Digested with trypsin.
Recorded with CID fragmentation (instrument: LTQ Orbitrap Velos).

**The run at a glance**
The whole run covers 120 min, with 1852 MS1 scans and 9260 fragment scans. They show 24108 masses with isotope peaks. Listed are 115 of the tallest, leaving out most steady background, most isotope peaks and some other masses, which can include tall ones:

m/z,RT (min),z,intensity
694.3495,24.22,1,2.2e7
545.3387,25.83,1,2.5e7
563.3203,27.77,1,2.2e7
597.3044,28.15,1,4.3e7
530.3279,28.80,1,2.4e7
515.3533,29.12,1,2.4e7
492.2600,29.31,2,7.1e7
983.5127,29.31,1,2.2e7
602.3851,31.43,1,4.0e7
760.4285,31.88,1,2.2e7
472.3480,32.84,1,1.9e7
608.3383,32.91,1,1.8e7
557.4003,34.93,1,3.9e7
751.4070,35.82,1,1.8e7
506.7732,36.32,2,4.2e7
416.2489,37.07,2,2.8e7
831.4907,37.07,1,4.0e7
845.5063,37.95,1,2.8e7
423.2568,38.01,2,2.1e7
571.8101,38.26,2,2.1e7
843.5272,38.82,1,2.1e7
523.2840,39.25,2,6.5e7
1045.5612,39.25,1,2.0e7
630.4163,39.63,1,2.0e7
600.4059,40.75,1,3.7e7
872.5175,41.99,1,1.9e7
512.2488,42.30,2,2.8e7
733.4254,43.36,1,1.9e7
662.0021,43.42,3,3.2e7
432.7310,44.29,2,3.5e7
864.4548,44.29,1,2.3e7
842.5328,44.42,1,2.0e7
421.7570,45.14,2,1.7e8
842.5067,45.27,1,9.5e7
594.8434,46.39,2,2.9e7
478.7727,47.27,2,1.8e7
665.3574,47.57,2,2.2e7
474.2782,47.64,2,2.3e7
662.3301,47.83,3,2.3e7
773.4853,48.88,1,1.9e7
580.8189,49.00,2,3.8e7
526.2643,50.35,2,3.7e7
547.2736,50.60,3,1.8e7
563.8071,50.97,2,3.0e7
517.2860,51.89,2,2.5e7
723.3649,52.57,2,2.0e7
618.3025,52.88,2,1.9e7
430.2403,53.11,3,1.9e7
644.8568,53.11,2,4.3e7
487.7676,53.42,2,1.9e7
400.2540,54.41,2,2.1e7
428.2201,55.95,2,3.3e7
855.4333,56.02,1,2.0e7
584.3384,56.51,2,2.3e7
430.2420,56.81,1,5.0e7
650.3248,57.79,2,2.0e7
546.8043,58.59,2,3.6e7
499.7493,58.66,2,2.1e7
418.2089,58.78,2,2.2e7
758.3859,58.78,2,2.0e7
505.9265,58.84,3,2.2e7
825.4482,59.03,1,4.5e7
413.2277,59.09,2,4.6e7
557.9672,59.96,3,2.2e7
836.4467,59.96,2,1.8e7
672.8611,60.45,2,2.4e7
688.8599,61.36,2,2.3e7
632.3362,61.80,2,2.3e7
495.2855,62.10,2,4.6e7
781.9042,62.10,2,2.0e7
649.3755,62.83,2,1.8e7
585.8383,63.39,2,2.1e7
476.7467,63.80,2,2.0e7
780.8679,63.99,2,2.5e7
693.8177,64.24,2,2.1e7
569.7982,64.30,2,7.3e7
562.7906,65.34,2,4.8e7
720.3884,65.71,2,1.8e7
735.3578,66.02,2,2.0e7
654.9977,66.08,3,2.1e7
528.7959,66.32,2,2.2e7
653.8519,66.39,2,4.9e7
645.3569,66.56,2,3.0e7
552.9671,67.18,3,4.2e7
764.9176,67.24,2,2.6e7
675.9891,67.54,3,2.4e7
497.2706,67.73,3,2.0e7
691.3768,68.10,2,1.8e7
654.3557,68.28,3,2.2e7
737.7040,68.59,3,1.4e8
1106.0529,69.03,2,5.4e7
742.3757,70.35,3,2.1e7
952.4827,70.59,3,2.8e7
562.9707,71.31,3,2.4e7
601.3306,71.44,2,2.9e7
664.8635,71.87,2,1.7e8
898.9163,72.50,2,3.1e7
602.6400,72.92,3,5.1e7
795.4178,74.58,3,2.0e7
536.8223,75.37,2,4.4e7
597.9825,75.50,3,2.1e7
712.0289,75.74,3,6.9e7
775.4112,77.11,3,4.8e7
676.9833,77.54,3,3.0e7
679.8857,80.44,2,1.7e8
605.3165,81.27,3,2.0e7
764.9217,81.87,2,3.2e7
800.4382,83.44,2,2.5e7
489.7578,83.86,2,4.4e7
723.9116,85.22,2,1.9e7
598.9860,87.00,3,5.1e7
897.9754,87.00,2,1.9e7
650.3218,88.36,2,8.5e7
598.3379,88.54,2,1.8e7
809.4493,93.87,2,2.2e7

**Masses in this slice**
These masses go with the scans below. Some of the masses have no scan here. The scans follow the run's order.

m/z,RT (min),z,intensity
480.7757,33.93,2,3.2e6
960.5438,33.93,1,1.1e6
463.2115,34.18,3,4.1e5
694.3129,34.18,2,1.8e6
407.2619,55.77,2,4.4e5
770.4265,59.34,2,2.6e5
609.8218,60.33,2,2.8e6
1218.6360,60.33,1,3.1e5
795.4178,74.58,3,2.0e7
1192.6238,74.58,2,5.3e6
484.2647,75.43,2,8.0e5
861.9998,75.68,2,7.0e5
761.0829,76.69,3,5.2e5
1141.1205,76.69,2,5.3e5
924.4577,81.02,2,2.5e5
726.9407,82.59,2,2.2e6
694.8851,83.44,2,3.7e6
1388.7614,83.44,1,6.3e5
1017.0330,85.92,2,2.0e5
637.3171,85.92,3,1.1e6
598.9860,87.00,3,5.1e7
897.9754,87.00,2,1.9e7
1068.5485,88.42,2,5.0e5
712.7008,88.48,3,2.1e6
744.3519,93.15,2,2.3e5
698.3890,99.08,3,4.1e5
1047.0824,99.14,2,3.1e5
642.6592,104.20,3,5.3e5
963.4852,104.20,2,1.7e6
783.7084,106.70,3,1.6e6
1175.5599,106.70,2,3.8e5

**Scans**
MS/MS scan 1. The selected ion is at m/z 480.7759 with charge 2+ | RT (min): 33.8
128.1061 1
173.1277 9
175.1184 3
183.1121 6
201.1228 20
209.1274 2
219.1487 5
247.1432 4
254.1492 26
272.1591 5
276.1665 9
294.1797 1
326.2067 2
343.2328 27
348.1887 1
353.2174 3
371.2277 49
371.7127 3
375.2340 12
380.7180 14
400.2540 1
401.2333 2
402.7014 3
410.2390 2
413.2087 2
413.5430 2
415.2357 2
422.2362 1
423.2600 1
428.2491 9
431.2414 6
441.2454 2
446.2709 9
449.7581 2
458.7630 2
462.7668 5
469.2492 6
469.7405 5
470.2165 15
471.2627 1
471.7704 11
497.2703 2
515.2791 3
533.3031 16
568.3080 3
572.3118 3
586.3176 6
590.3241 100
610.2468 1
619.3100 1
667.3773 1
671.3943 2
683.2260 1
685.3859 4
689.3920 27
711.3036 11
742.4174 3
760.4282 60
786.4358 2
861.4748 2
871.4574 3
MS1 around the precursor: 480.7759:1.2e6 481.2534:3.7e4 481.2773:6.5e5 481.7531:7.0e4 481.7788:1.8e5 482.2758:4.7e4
Sequences that fit:
#1 VTAVGSAVTR (almost certain)
Ion assignments: 173.13 [a2], 175.12 [y1], 183.11 [b2-H2O], 201.12 [b2], 254.15 [b3-H2O], 272.16 [b3], 276.17 [y2], 343.23 [a4], 353.22 [b4-H2O], 371.23 [b4], 371.71 [y8-H2O++], 375.23 [y3], 380.72 [y8++], 400.25 [a5], 410.24 [b5-H2O], 422.24 [y9-H2O++], 428.25 [b5], 431.24 [y9++], 446.27 [y4], 471.77 [precursor-H2O++], 497.27 [b6-H2O], 515.28 [b6], 533.30 [y5], 568.31 [b7-H2O], 572.31 [y6-H2O], 586.32 [b7], 590.32 [y6], 667.38 [b8-H2O], 685.39 [b8], 689.39 [y7], 742.42 [y8-H2O], 760.43 [y8], 786.44 [b9], 861.47 [y9]

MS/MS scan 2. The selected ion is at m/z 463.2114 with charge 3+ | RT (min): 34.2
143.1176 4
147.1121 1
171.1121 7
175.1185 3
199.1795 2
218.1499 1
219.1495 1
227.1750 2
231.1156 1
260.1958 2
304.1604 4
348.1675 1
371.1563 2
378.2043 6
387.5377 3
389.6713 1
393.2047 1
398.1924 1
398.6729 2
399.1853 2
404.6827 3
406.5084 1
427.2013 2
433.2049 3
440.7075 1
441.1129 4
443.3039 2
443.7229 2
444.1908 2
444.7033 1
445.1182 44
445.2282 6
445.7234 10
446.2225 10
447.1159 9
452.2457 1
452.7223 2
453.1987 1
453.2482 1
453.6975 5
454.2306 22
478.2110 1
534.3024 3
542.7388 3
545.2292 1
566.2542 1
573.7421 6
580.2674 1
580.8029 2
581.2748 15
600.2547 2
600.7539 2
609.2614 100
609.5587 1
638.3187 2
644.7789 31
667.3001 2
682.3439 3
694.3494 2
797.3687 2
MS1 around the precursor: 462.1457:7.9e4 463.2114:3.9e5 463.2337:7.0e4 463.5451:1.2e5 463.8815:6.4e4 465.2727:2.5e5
Sequences that fit:
#1 VAAGHEQDFEER (almost certain)
Ion assignments: 143.12 [a2], 171.11 [b2], 175.12 [y1], 304.16 [y2], 404.68 [b8++], 406.51 [y10+++], 433.20 [y3], 478.21 [b9++], 542.74 [b10++], 545.23 [y8++], 573.74 [y9++], 580.27 [y4], 600.25 [y10-H2O++], 600.75 [y10-NH3++], 609.26 [y10++], 644.78 [y11++]

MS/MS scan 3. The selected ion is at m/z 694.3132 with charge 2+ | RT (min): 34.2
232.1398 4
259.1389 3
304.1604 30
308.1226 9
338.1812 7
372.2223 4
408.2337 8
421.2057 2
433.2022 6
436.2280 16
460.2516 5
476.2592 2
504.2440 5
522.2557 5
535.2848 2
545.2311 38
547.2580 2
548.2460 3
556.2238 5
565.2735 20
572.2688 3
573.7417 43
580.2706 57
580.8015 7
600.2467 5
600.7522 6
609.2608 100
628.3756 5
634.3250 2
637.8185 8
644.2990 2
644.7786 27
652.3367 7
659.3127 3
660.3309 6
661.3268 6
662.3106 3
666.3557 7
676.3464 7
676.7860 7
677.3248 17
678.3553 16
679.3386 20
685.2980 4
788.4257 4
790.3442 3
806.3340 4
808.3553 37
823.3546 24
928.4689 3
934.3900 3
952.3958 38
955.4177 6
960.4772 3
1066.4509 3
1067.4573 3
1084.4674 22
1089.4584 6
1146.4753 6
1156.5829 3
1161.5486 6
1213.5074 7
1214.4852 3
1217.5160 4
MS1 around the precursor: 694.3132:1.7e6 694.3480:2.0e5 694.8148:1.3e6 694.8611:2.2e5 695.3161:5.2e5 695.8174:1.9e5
The same neutral mass as scan 2, at another charge and at about the same time. Recurring here: scan 2's y2, y3, y4, y8++, y9++, y10++ and y11++.
Sequences that fit:
#1 VAAGHEQDFEER (almost certain)
Ion assignments: 304.16 [y2], 408.23 [a5], 433.20 [y3], 436.23 [b5], 545.23 [y8++], 547.26 [b6-H2O], 565.27 [b6], 573.74 [y9++], 580.27 [y4], 600.75 [y10-NH3++], 609.26 [y10++], 644.78 [y11++], 790.34 [b8-H2O], 806.33 [y6-NH3], 808.36 [b8], 823.35 [y6], 934.39 [y7-H2O], 952.40 [y7], 955.42 [b9], 1066.45 [b10-H2O], 1067.46 [b10-H2O isotope], 1084.47 [b10], 1089.46 [y8], 1146.48 [y9], 1213.51 [b11], 1217.52 [y10]

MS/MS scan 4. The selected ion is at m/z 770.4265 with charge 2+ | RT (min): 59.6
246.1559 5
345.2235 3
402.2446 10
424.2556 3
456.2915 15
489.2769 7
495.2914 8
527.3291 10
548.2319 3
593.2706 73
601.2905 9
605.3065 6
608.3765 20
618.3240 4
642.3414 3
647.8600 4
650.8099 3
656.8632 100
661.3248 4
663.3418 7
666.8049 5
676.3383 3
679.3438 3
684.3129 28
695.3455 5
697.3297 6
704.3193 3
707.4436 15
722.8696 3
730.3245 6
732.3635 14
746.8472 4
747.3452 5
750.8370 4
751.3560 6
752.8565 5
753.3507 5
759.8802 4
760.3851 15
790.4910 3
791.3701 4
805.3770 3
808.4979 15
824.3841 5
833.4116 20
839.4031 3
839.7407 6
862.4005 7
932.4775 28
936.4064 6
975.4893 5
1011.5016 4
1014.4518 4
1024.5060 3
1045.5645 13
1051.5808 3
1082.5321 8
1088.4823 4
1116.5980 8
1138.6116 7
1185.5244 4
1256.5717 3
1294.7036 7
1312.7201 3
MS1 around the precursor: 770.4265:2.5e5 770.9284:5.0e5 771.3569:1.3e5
Sequences that fit:
#1 AGVPVAIVTNQ(+0.98)SGVAR (highly likely)
Ion assignments: 246.16 [y2], 345.22 [y3], 402.24 [y4], 424.26 [b5], 489.28 [y5], 495.29 [b6], 601.29 [y6-NH3], 608.38 [b7], 618.32 [y6], 647.86 [y13-H2O++], 656.86 [y13++], 707.44 [b8], 732.36 [y7], 790.49 [b9-H2O], 808.50 [b9], 833.41 [y8], 932.48 [y9], 1045.56 [y10], 1051.58 [b11], 1116.60 [y11], 1138.61 [b12], 1294.70 [b14], 1312.72 [y13]

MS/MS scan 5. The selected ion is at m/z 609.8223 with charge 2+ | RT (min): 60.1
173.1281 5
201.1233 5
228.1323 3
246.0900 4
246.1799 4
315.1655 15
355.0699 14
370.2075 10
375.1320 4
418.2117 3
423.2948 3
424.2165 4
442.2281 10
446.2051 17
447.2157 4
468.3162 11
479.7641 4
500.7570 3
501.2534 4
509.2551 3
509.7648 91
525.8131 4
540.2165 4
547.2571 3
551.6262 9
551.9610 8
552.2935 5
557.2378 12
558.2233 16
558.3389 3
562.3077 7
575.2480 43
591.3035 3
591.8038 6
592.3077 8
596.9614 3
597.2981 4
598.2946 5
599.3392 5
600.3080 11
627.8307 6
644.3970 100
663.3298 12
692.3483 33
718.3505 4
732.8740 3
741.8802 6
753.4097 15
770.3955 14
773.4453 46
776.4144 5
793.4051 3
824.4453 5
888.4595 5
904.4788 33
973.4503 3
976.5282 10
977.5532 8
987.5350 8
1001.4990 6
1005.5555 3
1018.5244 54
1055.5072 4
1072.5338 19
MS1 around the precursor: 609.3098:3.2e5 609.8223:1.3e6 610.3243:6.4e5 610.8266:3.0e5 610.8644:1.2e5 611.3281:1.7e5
Sequences that fit:
#1 SLNMEPTSLVK (almost certain)
Ion assignments: 173.13 [a2], 201.12 [b2], 228.13 [int. LN], 246.09 [int. NM], 246.18 [y2], 315.17 [b3], 375.13 [int. NME], 418.21 [a4], 446.21 [b4], 500.76 [y9-H2O++], 501.25 [y9-NH3++], 509.76 [y9++], 547.26 [a5], 557.24 [b5-H2O], 558.22 [b5-NH3], 575.25 [b5], 644.40 [y6], 773.45 [y7], 904.48 [y8], 1001.50 [y9-NH3], 1018.52 [y9], 1055.51 [b10-NH3], 1072.53 [b10]

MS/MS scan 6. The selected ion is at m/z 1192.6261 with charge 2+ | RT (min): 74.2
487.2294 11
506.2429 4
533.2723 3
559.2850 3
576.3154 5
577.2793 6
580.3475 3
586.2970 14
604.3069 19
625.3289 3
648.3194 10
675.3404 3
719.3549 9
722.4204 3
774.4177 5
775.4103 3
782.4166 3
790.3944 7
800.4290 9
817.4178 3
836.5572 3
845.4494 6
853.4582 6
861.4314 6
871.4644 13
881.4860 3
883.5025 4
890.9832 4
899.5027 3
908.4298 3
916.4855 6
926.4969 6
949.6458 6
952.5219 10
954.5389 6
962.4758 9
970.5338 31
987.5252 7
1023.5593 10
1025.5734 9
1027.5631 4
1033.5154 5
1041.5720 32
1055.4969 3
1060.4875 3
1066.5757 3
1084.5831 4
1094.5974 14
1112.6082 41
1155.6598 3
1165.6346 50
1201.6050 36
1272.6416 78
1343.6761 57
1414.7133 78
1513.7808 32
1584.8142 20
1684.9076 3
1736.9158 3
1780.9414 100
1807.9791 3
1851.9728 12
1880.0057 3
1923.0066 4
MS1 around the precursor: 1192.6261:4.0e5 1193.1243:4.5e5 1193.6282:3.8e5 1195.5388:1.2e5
Sequences that fit:
#1 FGVSAAAPVAVAAAPAATAAAAATEEK (almost certain)
Ion assignments: 506.24 [y4], 533.27 [b6], 576.32 [a7], 577.28 [y5], 586.30 [b7-H2O], 604.31 [b7], 648.32 [y6], 719.35 [y7], 782.42 [b9-H2O], 790.39 [y8], 800.43 [b9], 853.46 [b10-H2O], 861.43 [y9], 871.46 [b10], 890.98 [y20++], 926.50 [y21++], 952.52 [b11-H2O], 962.48 [y10], 970.53 [b11], 1023.56 [b12-H2O], 1033.52 [y11], 1041.57 [b12], 1094.60 [b13-H2O], 1112.61 [b13], 1165.63 [b14-H2O], 1201.61 [y13], 1272.64 [y14], 1343.68 [y15], 1414.71 [y16], 1513.78 [y17], 1584.81 [y18], 1736.92 [b21], 1780.94 [y20], 1807.98 [b22], 1851.97 [y21], 1923.01 [y22]

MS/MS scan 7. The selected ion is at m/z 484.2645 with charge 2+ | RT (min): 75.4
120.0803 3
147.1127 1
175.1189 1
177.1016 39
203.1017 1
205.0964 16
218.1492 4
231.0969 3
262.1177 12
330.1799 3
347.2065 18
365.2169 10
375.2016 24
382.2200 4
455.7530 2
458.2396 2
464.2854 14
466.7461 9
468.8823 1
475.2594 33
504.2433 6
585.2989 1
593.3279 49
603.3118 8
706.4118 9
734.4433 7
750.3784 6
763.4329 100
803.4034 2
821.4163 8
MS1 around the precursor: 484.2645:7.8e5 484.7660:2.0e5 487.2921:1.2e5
Sequences that fit:
#1 GFGLEVFAK (almost certain)
Ion assignments: 120.08 [immonium F], 147.11 [y1], 177.10 [a2], 205.10 [b2], 218.15 [y2], 262.12 [b3], 347.21 [y3-H2O], 365.22 [y3], 375.20 [b4], 382.22 [y7++], 455.75 [y8++], 464.29 [y4], 475.26 [precursor-H2O++], 504.24 [b5], 585.30 [b6-H2O], 593.33 [y5], 603.31 [b6], 706.41 [y6], 750.38 [b7], 763.43 [y7], 803.40 [b8-H2O], 821.42 [b8]

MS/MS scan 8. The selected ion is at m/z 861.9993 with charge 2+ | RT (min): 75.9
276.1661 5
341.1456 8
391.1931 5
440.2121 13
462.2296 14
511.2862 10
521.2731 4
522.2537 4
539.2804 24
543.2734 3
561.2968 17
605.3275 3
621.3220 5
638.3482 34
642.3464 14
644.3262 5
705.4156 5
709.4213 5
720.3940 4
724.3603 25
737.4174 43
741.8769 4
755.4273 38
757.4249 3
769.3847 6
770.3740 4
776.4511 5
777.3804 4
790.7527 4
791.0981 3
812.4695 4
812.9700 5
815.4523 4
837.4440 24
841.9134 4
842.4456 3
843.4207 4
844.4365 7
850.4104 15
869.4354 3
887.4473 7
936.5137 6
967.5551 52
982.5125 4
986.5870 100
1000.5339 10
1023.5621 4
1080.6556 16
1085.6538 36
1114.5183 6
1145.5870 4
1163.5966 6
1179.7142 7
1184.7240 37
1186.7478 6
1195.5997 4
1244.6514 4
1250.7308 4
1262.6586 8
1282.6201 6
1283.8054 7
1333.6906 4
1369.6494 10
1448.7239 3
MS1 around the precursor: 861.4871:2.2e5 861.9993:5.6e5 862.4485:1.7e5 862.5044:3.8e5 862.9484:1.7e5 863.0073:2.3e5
Sequences that fit:
#1 VPDQVVVPIASGSLLTK (highly likely)
Ion assignments: 341.15 [int. PDQ], 440.21 [b4], 511.29 [a5], 521.27 [b5-H2O], 522.25 [b5-NH3], 539.28 [b5], 621.32 [b6-NH3], 638.35 [b6], 705.42 [y7], 709.42 [a7], 720.39 [b7-NH3], 737.42 [b7], 755.43 [y15-NH3++], 776.45 [y8], 812.47 [y16++], 812.97 [y16++ isotope], 986.59 [y10], 1085.65 [y11], 1184.72 [y12]

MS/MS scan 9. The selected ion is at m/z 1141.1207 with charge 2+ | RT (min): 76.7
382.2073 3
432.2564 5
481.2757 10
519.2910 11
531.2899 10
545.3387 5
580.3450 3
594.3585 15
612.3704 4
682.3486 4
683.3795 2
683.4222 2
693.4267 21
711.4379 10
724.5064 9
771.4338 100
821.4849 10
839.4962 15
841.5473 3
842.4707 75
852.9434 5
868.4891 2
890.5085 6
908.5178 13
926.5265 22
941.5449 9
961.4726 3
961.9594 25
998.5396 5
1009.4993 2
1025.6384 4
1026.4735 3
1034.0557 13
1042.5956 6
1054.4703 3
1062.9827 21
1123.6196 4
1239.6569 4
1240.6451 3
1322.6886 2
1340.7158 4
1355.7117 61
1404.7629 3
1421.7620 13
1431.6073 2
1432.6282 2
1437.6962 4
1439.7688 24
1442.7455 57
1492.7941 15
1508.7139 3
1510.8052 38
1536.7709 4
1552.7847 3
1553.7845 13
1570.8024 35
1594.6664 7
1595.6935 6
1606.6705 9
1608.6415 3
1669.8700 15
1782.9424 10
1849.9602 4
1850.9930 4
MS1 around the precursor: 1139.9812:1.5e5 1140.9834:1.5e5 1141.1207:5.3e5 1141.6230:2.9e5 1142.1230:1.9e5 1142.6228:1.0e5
Sequences that fit:
#1 TIAGGVLVQSPDTTVAPEISGLR (almost certain)
Ion assignments: 382.21 [b5-H2O], 432.26 [y4], 481.28 [b6-H2O], 545.34 [y5], 594.36 [b7-H2O], 612.37 [b7], 693.43 [b8-H2O], 711.44 [b8], 771.43 [y7], 821.48 [b9-H2O], 839.50 [b9], 842.47 [y8], 908.52 [b10-H2O], 926.53 [b10], 941.54 [y9], 998.54 [y20++], 1034.06 [y21++], 1042.60 [y10], 1239.66 [b13], 1240.65 [y12-H2O], 1322.69 [b14-H2O], 1355.71 [y13], 1421.76 [b15-H2O], 1439.77 [b15], 1442.75 [y14], 1492.79 [b16-H2O], 1510.81 [b16], 1552.78 [y15-H2O], 1553.78 [y15-NH3], 1570.80 [y15], 1669.87 [y16], 1782.94 [y17]

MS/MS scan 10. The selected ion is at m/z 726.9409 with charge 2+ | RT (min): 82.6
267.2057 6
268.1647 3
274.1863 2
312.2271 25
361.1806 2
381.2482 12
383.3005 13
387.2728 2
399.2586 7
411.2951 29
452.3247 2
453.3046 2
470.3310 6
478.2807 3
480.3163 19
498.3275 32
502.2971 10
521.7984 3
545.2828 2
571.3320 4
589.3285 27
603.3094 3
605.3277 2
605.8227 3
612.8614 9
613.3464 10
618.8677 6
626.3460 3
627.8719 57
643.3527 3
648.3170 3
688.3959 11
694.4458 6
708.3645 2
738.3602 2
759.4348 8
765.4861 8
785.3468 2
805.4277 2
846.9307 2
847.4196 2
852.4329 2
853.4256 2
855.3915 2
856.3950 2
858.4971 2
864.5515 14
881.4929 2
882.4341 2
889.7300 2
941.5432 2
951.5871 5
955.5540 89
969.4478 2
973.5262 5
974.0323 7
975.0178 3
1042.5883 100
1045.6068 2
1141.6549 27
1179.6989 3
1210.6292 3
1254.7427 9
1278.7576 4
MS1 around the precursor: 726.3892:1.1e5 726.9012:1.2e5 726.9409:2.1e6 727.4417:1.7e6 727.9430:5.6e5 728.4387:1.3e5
Sequences that fit:
#1 VVLVSPVAVSDLVR (almost certain)
Ion assignments: 268.16 [int. PVA], 274.19 [y2], 312.23 [b3], 383.30 [a4], 387.27 [y3], 399.26 [int. VLVS], 411.30 [b4], 470.33 [a5], 478.28 [y9++], 480.32 [b5-H2O], 498.33 [b5], 502.30 [y4], 521.80 [y10++], 571.33 [y11++], 589.33 [y5], 618.87 [y12-H2O++], 627.87 [y12++], 688.40 [y6], 694.45 [b7], 759.43 [y7], 765.49 [b8], 858.50 [y8], 864.55 [b9], 951.59 [b10], 955.55 [y9], 1042.59 [y10], 1141.65 [y11], 1179.70 [b12], 1254.74 [y12], 1278.76 [b13]

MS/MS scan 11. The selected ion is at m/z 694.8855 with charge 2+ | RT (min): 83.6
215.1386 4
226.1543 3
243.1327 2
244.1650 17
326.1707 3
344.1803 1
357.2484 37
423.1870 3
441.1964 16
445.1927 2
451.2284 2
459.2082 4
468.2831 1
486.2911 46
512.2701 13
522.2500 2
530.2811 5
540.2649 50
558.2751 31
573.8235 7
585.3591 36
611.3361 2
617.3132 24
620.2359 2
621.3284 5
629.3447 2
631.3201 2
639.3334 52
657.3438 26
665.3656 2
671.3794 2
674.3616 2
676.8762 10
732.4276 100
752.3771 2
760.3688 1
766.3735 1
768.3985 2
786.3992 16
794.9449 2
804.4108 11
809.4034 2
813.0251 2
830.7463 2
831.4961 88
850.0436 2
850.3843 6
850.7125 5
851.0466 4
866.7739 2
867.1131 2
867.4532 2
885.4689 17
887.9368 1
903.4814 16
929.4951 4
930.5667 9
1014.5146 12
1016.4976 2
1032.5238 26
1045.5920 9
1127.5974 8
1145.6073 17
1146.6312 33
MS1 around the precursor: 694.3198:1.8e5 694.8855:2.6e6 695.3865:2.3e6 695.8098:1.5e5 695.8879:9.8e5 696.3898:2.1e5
Sequences that fit:
#1 EITDVVFVELPK (almost certain)
Ion assignments: 215.14 [a2], 226.15 [y2-H2O], 243.13 [b2], 244.17 [y2], 326.17 [b3-H2O], 344.18 [b3], 357.25 [y3], 441.20 [b4-H2O], 459.21 [b4], 468.28 [y4-H2O], 486.29 [y4], 530.28 [a5], 540.26 [b5-H2O], 558.28 [b5], 573.82 [y10++], 585.36 [y5], 629.34 [a6], 639.33 [b6-H2O], 657.34 [b6], 732.43 [y6], 786.40 [b7-H2O], 804.41 [b7], 831.50 [y7], 885.47 [b8-H2O], 903.48 [b8], 930.57 [y8], 1014.51 [b9-H2O], 1032.52 [b9], 1045.59 [y9], 1127.60 [b10-H2O], 1145.61 [b10], 1146.63 [y10]

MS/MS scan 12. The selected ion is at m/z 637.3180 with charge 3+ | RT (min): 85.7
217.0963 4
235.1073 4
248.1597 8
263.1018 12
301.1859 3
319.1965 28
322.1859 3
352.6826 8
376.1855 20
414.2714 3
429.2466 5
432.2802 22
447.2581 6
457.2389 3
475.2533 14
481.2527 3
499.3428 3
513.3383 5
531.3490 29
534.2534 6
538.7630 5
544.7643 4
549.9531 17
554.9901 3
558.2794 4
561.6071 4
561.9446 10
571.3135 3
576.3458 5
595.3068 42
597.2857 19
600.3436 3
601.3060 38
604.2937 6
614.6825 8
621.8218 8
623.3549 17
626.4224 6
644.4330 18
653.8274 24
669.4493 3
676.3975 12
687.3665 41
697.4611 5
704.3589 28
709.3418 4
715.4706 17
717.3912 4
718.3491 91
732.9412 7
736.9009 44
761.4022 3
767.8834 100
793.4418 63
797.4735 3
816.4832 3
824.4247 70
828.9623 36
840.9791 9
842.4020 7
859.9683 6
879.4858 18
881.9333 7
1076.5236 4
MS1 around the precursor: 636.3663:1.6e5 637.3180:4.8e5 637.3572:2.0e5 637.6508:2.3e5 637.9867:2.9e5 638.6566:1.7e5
Sequences that fit:
#1 FDIVEIPEEFKEEASK (highly likely)
Ion assignments: 235.11 [a2], 263.10 [b2], 376.19 [b3], 447.26 [a4], 457.24 [b4-H2O], 475.25 [b4], 534.25 [int. EEFK], 549.95 [y14+++], 597.29 [y10++], 604.29 [b5], 653.83 [y11++], 709.34 [y12-H2O++], 718.35 [y12++], 767.88 [y13++], 824.42 [y14++], 881.93 [y15++]

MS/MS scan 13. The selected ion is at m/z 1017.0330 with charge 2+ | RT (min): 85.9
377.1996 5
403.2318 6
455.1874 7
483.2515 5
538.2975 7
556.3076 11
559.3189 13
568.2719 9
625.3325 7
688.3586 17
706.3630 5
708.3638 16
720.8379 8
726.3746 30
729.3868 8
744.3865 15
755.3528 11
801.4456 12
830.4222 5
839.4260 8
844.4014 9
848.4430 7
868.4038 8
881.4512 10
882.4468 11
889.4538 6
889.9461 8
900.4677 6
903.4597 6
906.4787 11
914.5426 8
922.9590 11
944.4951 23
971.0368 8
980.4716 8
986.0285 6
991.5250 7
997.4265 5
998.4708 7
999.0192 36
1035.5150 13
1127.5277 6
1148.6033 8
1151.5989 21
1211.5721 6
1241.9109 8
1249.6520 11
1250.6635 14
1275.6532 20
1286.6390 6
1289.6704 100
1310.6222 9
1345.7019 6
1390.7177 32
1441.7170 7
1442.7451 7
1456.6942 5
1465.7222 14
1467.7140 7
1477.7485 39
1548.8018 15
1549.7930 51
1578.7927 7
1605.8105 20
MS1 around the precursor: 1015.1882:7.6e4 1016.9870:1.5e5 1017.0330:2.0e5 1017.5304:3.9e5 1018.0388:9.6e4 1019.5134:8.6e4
Sequences that fit:
#1 VGVTAGASTPDYLIEGVIDR (almost certain)
Ion assignments: 403.23 [y3], 538.30 [b7-H2O], 556.31 [b7], 559.32 [y5], 625.33 [b8-H2O], 688.36 [y6], 726.37 [b9-H2O], 744.39 [b9], 801.45 [y7], 830.42 [y16-NH3++], 889.45 [y17++], 1289.67 [y11], 1345.70 [b14], 1390.72 [y12], 1477.75 [y13], 1548.80 [y14], 1605.81 [y15]

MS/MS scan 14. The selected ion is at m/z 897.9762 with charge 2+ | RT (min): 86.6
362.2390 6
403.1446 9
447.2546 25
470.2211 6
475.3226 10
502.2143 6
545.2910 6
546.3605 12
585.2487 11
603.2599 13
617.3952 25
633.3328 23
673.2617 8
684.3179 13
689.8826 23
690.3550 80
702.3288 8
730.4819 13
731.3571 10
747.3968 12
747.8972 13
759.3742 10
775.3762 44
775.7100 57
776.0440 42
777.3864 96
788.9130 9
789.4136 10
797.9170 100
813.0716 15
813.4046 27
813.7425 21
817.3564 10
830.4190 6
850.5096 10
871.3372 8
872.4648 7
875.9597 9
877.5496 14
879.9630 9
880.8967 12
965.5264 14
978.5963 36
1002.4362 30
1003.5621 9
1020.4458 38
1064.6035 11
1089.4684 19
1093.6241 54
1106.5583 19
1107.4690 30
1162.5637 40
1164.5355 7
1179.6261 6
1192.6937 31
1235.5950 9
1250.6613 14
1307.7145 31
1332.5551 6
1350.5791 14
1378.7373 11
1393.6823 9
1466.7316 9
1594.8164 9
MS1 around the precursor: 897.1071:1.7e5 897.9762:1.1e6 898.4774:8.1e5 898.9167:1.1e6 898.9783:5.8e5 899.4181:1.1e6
Sequences that fit:
#1 TVTDADVDTFIAALSKK (almost certain)
Ion assignments: 362.24 [y3], 403.14 [int. TDAD], 470.22 [b5-H2O], 475.32 [y4], 546.36 [y5], 585.25 [b6-H2O], 603.26 [b6], 617.40 [y6], 684.32 [b7-H2O], 689.88 [y13++], 702.33 [b7], 730.48 [y7], 747.40 [y14++], 747.90 [y14++ isotope], 788.91 [y15-H2O++], 789.41 [y15-H2O++ isotope], 797.92 [y15++], 817.36 [b8], 877.55 [y8], 978.60 [y9], 1093.62 [y10], 1192.69 [y11], 1307.71 [y12], 1594.82 [y15]

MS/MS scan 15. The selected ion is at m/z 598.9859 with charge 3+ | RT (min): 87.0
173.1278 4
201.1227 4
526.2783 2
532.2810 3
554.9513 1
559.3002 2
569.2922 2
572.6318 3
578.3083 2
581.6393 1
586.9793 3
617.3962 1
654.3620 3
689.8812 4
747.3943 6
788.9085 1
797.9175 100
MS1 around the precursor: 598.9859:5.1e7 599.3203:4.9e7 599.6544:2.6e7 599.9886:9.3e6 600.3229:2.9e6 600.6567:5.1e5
Same neutral mass as scan 14, in a different charge state and at about the same time. The peaks in common include scan 14's y6, y13++, y14++ and y15++.
Sequences that fit:
#1 TVTDADVDTFIAALSKK (highly likely)
Ion assignments: 173.13 [a2], 201.12 [b2], 532.28 [y15+++], 617.40 [y6], 654.36 [y12++], 689.88 [y13++], 747.39 [y14++], 788.91 [y15-H2O++], 797.92 [y15++]

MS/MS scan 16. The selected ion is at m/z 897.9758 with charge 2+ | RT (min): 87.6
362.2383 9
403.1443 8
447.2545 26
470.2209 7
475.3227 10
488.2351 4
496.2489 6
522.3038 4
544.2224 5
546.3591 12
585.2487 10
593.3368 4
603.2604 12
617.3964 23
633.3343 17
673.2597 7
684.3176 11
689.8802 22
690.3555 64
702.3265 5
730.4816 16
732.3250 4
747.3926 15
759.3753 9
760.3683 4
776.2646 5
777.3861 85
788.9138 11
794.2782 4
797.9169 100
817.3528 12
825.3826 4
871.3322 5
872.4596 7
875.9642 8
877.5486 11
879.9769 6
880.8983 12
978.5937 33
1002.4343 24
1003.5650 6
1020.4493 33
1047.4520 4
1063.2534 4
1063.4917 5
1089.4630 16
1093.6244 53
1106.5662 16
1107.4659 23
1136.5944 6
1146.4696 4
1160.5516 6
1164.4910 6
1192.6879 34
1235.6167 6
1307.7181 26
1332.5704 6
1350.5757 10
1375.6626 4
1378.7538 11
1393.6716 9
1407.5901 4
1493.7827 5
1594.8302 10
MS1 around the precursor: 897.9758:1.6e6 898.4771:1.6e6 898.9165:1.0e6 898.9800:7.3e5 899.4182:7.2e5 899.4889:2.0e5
The same precursor as scan 14. The peaks in common include that scan's y9, y10, y11, y12, y13++, y14++, y15 and y15++.
Sequences that fit:
#1 TVTDADVDTFIAALSKK (almost certain)
Ion assignments: 362.24 [y3], 403.14 [int. TDAD], 470.22 [b5-H2O], 475.32 [y4], 488.24 [b5], 546.36 [y5], 585.25 [b6-H2O], 603.26 [b6], 617.40 [y6], 684.32 [b7-H2O], 689.88 [y13++], 702.33 [b7], 730.48 [y7], 747.39 [y14++], 788.91 [y15-H2O++], 797.92 [y15++], 817.35 [b8], 877.55 [y8], 978.59 [y9], 1047.45 [b10-H2O], 1093.62 [y10], 1160.55 [b11-H2O], 1192.69 [y11], 1307.72 [y12], 1378.75 [y13], 1493.78 [y14], 1594.83 [y15]

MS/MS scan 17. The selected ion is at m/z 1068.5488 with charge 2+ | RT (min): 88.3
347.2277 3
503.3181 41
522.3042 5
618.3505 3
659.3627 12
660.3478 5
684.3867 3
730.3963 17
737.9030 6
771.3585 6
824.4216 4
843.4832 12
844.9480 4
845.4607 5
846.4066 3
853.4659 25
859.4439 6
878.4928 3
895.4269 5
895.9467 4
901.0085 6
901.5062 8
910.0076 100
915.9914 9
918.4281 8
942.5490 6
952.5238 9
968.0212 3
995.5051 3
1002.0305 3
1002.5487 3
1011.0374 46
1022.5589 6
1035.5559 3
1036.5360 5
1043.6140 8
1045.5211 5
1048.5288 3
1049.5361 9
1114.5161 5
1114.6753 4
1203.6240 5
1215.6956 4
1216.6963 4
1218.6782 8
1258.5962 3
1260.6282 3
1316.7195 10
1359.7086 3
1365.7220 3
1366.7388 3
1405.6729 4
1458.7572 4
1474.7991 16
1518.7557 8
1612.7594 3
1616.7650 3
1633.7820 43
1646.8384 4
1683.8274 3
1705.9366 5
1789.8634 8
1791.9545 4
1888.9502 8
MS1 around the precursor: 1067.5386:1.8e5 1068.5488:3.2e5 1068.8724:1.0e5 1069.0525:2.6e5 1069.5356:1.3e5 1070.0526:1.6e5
Sequences that fit:
#1 DSDIPSRFPVGSFLDGVVTK (almost certain)
Ion assignments: 347.23 [y3], 503.32 [y5], 618.35 [y6], 771.36 [b7], 844.95 [y16-NH3++], 853.47 [y16++], 878.49 [y8], 895.43 [b17++], 901.01 [y17-H2O++], 901.51 [y17-NH3++], 910.01 [y17++], 918.43 [b8], 995.51 [b19++], 1002.03 [y19-H2O++], 1011.04 [y19++], 1022.56 [y10], 1218.68 [y12], 1258.60 [b12], 1365.72 [y13], 1405.67 [b13], 1518.76 [b14], 1616.77 [b15-NH3], 1633.78 [b15], 1705.94 [y16], 1789.86 [b17], 1888.95 [b18]

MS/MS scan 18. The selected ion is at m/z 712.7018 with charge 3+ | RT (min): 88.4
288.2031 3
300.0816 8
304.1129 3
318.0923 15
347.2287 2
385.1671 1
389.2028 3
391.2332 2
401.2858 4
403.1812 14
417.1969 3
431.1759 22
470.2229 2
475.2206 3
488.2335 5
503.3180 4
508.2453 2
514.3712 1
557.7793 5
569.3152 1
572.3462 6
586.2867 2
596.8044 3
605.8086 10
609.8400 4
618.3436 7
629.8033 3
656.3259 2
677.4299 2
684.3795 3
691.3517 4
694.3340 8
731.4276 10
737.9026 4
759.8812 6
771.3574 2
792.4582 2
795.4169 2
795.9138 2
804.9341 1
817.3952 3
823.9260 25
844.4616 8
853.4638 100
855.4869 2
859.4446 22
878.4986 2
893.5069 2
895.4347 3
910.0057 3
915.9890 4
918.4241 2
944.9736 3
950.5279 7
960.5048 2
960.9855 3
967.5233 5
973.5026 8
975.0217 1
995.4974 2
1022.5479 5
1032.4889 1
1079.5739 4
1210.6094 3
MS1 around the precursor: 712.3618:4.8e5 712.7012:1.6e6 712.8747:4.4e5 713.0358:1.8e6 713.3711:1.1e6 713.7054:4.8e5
The same neutral mass as scan 17, in a different charge state and at about the same time. Recurring here: scan 17's b19++, y3, y5, y6, y8, y10, y16++ and y17++.
Sequences that fit:
#1 DSDIPSRFPVGSFLDGVVTK (almost certain)
Ion assignments: 300.08 [b3-H2O], 318.09 [b3], 347.23 [y3], 403.18 [a4], 431.18 [b4], 503.32 [y5], 508.25 [b9++], 557.78 [b10++], 586.29 [b11++], 609.84 [y12++], 618.34 [y6], 629.80 [b12++], 684.38 [int. PSRFPV], 694.33 [b13-H2O++], 731.43 [y7], 759.88 [b14++], 771.36 [b7], 804.93 [y15++], 817.40 [b15++], 844.46 [y16-H2O++], 853.46 [y16++], 878.50 [y8], 895.43 [b17++], 910.01 [y17++], 918.42 [b8], 944.97 [b18++], 967.52 [y18++], 995.50 [b19++], 1022.55 [y10]

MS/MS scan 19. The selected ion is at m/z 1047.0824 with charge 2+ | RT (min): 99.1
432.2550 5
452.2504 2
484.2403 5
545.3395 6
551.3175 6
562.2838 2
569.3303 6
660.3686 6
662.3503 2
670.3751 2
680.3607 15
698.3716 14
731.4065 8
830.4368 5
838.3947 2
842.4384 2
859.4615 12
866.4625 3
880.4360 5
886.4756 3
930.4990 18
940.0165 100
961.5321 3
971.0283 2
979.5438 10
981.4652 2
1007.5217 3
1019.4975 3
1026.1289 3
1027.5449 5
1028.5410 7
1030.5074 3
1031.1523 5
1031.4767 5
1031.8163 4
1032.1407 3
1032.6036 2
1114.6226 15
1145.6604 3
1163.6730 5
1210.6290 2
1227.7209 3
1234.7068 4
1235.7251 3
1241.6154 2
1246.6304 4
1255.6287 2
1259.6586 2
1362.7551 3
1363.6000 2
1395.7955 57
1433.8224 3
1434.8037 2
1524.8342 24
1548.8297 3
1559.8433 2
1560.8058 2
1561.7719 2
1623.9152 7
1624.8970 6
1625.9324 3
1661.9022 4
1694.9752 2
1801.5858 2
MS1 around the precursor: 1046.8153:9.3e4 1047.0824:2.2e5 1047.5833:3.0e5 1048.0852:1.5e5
Sequences that fit:
#1 TLPSAVEPALALAQADLSLGR (almost certain)
Ion assignments: 432.26 [y4], 452.25 [b5-H2O], 484.24 [int. PSAVE], 545.34 [y5], 551.32 [b6-H2O], 569.33 [b6], 660.37 [y6], 670.38 [a7], 680.36 [b7-H2O], 698.37 [b7], 731.41 [y7], 842.44 [y8-NH3], 859.46 [y8], 866.46 [b9], 930.50 [y9], 940.02 [y19++], 961.53 [b10-H2O], 979.54 [b10], 1114.62 [y11], 1145.66 [b12-H2O], 1163.67 [b12], 1227.72 [y12], 1234.71 [b13], 1362.76 [b14], 1395.80 [y14], 1433.82 [b15], 1524.83 [y15], 1548.83 [b16], 1623.92 [y16], 1661.90 [b17]

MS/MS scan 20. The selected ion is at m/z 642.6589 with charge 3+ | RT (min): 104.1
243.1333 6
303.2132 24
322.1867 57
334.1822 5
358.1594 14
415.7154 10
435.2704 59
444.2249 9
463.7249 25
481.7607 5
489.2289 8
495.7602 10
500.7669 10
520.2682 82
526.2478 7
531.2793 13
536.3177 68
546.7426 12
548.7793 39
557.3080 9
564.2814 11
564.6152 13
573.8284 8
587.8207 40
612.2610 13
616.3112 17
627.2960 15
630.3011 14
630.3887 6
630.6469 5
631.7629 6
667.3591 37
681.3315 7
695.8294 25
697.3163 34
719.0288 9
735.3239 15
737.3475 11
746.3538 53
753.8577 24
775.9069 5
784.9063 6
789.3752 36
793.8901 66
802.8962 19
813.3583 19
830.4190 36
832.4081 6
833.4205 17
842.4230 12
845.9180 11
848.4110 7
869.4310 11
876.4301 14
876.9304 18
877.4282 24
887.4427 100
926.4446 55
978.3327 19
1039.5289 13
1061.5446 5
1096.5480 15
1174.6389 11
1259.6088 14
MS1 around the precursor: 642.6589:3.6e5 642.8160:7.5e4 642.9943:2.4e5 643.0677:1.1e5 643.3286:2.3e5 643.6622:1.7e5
Sequences that fit:
#1 LEDPATGELLGYMTIFR (almost certain)
Ion assignments: 243.13 [b2], 322.19 [y2], 334.18 [y5++], 358.16 [b3], 415.72 [y6++], 435.27 [y3], 444.22 [y7++], 500.77 [y8++], 526.25 [b5], 536.32 [y4], 557.31 [y9++], 627.30 [b6], 667.36 [y5], 775.91 [y14-H2O++], 784.91 [y14++], 813.36 [b8], 830.42 [y6], 833.42 [y15-H2O++], 842.42 [y15++], 869.43 [y7-H2O], 887.44 [y7], 926.44 [b9], 1039.53 [b10], 1096.55 [b11], 1259.61 [b12]

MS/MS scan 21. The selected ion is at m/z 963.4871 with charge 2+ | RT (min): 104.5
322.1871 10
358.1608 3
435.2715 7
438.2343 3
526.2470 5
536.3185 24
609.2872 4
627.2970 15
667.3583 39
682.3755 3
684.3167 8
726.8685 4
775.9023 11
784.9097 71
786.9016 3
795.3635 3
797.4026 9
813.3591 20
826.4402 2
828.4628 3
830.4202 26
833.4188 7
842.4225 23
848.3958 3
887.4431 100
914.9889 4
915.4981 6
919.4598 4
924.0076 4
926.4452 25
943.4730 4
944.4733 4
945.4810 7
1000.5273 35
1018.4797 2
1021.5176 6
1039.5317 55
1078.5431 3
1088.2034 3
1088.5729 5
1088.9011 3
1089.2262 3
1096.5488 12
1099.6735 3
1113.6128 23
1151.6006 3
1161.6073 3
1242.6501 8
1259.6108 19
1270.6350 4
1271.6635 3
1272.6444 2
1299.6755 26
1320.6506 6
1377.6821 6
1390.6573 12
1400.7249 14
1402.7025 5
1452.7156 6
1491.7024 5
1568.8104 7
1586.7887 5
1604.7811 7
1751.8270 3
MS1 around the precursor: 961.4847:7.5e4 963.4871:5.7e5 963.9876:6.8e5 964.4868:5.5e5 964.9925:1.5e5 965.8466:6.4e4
Same neutral mass as scan 20, at another charge and at about the same time. Shared peaks include that scan's y2, y3, y4, y5, y6, y7, y14++ and y15++.
Sequences that fit:
#1 LEDPATGELLGYMTIFR (almost certain)
Ion assignments: 322.19 [y2], 358.16 [b3], 435.27 [y3], 526.25 [b5], 536.32 [y4], 609.29 [b6-H2O], 627.30 [b6], 667.36 [y5], 684.32 [b7], 775.90 [y14-H2O++], 784.91 [y14++], 813.36 [b8], 830.42 [y6], 833.42 [y15-H2O++], 842.42 [y15++], 887.44 [y7], 926.45 [b9], 1000.53 [y8], 1021.52 [b10-H2O], 1039.53 [b10], 1078.54 [b11-H2O], 1096.55 [b11], 1113.61 [y9], 1242.65 [y10], 1259.61 [b12], 1299.68 [y11], 1390.66 [b13], 1400.72 [y12], 1491.70 [b14], 1568.81 [y14], 1586.79 [b15-H2O], 1604.78 [b15]

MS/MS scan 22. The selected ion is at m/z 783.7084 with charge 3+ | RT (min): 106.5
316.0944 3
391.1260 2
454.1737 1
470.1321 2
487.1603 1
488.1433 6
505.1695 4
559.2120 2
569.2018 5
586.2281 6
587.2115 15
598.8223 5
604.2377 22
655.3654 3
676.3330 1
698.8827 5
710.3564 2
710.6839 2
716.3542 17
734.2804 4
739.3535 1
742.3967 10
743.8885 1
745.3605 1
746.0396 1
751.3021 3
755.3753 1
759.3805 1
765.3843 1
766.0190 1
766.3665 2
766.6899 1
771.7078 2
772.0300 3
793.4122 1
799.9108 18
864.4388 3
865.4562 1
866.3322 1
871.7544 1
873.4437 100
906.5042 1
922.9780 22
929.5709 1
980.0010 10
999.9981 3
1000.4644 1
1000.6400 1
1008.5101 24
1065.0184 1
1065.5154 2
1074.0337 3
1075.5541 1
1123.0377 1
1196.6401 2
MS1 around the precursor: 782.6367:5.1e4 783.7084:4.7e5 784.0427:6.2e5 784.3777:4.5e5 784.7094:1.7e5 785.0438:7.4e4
Sequences that fit:
#1 DSMGNVFDSSLPLFDEIVAHR (almost certain)
Ion assignments: 316.09 [b3-H2O], 391.13 [b4], 487.16 [b5-H2O], 488.14 [b5-NH3], 505.17 [b5], 586.23 [b6-H2O], 587.21 [b6-NH3], 598.82 [y10++], 604.24 [b6], 655.37 [y11++], 698.88 [y12++], 716.35 [y19+++], 734.28 [b7-NH3], 742.40 [y13++], 751.30 [b7], 799.91 [y14++], 864.44 [y15-H2O++], 866.33 [b8], 873.44 [y15++], 922.98 [y16++], 980.00 [y17++], 1000.00 [y18-NH3++], 1008.51 [y18++], 1065.02 [y19-H2O++], 1065.52 [y19-NH3++], 1074.03 [y19++], 1196.64 [y10]

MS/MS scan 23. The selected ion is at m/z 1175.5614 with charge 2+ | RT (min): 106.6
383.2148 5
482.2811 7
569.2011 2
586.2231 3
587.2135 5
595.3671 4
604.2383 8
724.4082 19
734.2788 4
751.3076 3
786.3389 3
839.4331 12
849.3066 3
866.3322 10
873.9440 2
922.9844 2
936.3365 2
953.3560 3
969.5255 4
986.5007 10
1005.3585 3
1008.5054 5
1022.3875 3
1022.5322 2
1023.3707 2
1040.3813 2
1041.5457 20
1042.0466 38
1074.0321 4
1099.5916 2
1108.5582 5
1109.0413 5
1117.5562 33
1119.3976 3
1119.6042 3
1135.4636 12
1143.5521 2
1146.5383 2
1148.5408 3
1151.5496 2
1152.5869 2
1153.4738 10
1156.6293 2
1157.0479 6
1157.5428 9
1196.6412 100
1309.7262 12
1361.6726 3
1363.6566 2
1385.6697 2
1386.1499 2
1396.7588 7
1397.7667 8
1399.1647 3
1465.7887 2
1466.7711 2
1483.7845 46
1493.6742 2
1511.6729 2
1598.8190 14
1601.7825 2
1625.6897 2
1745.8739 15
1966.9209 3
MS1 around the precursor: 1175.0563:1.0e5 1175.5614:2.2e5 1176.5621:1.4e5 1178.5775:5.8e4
Sequences that fit:
#1 DSMGNVFDSSLPLFDEIVAHR via the M+1 peak (almost certain)
Ion assignments: 383.21 [y3], 482.28 [y4], 586.22 [b6-H2O], 587.21 [b6-NH3], 595.37 [y5], 604.24 [b6], 724.41 [y6], 734.28 [b7-NH3], 751.31 [b7], 839.43 [y7], 849.31 [b8-NH3], 866.33 [b8], 922.98 [y16++], 936.34 [b9-NH3], 953.36 [b9], 986.50 [y8], 1008.51 [y18++], 1022.39 [b10-H2O], 1023.37 [b10-NH3], 1040.38 [b10], 1074.03 [y19++], 1099.59 [y9], 1108.56 [y20-H2O++], 1109.04 [y20-NH3++], 1117.56 [y20++], 1135.46 [b11-H2O], 1153.47 [b11], 1196.64 [y10], 1309.73 [y11], 1396.76 [y12], 1397.77 [y12 isotope], 1465.79 [y13-H2O], 1466.77 [y13-NH3], 1483.78 [y13], 1493.67 [b14-NH3], 1598.82 [y14], 1625.69 [b15], 1745.87 [y15], 1966.92 [b18]

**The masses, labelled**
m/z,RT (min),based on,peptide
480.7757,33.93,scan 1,VTAVGSAVTR
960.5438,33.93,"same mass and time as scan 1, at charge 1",VTAVGSAVTR
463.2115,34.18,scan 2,VAAGHEQDFEER
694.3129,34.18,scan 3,VAAGHEQDFEER
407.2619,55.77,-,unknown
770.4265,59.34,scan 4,AGVPVAIVTNQ(+0.98)SGVAR
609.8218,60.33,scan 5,SLNMEPTSLVK
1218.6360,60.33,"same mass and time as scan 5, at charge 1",SLNMEPTSLVK
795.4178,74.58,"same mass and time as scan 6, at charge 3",FGVSAAAPVAVAAAPAATAAAAATEEK
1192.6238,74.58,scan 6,FGVSAAAPVAVAAAPAATAAAAATEEK
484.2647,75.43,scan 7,GFGLEVFAK
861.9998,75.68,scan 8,VPDQVVVPIASGSLLTK
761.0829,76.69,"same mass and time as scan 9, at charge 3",TIAGGVLVQSPDTTVAPEISGLR
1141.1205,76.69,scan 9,TIAGGVLVQSPDTTVAPEISGLR
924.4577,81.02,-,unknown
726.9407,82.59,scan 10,VVLVSPVAVSDLVR
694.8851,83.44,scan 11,EITDVVFVELPK
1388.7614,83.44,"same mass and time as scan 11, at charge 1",EITDVVFVELPK
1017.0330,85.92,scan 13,VGVTAGASTPDYLIEGVIDR
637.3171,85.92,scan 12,FDIVEIPEEFKEEASK
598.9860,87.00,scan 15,TVTDADVDTFIAALSKK
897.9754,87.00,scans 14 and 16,TVTDADVDTFIAALSKK
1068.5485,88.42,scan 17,DSDIPSRFPVGSFLDGVVTK
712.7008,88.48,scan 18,DSDIPSRFPVGSFLDGVVTK
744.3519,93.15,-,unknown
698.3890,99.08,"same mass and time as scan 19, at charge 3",TLPSAVEPALALAQADLSLGR
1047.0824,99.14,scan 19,TLPSAVEPALALAQADLSLGR
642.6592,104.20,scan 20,LEDPATGELLGYMTIFR
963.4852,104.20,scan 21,LEDPATGELLGYMTIFR
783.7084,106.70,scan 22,DSMGNVFDSSLPLFDEIVAHR
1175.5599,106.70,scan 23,DSMGNVFDSSLPLFDEIVAHR via the M+1 peak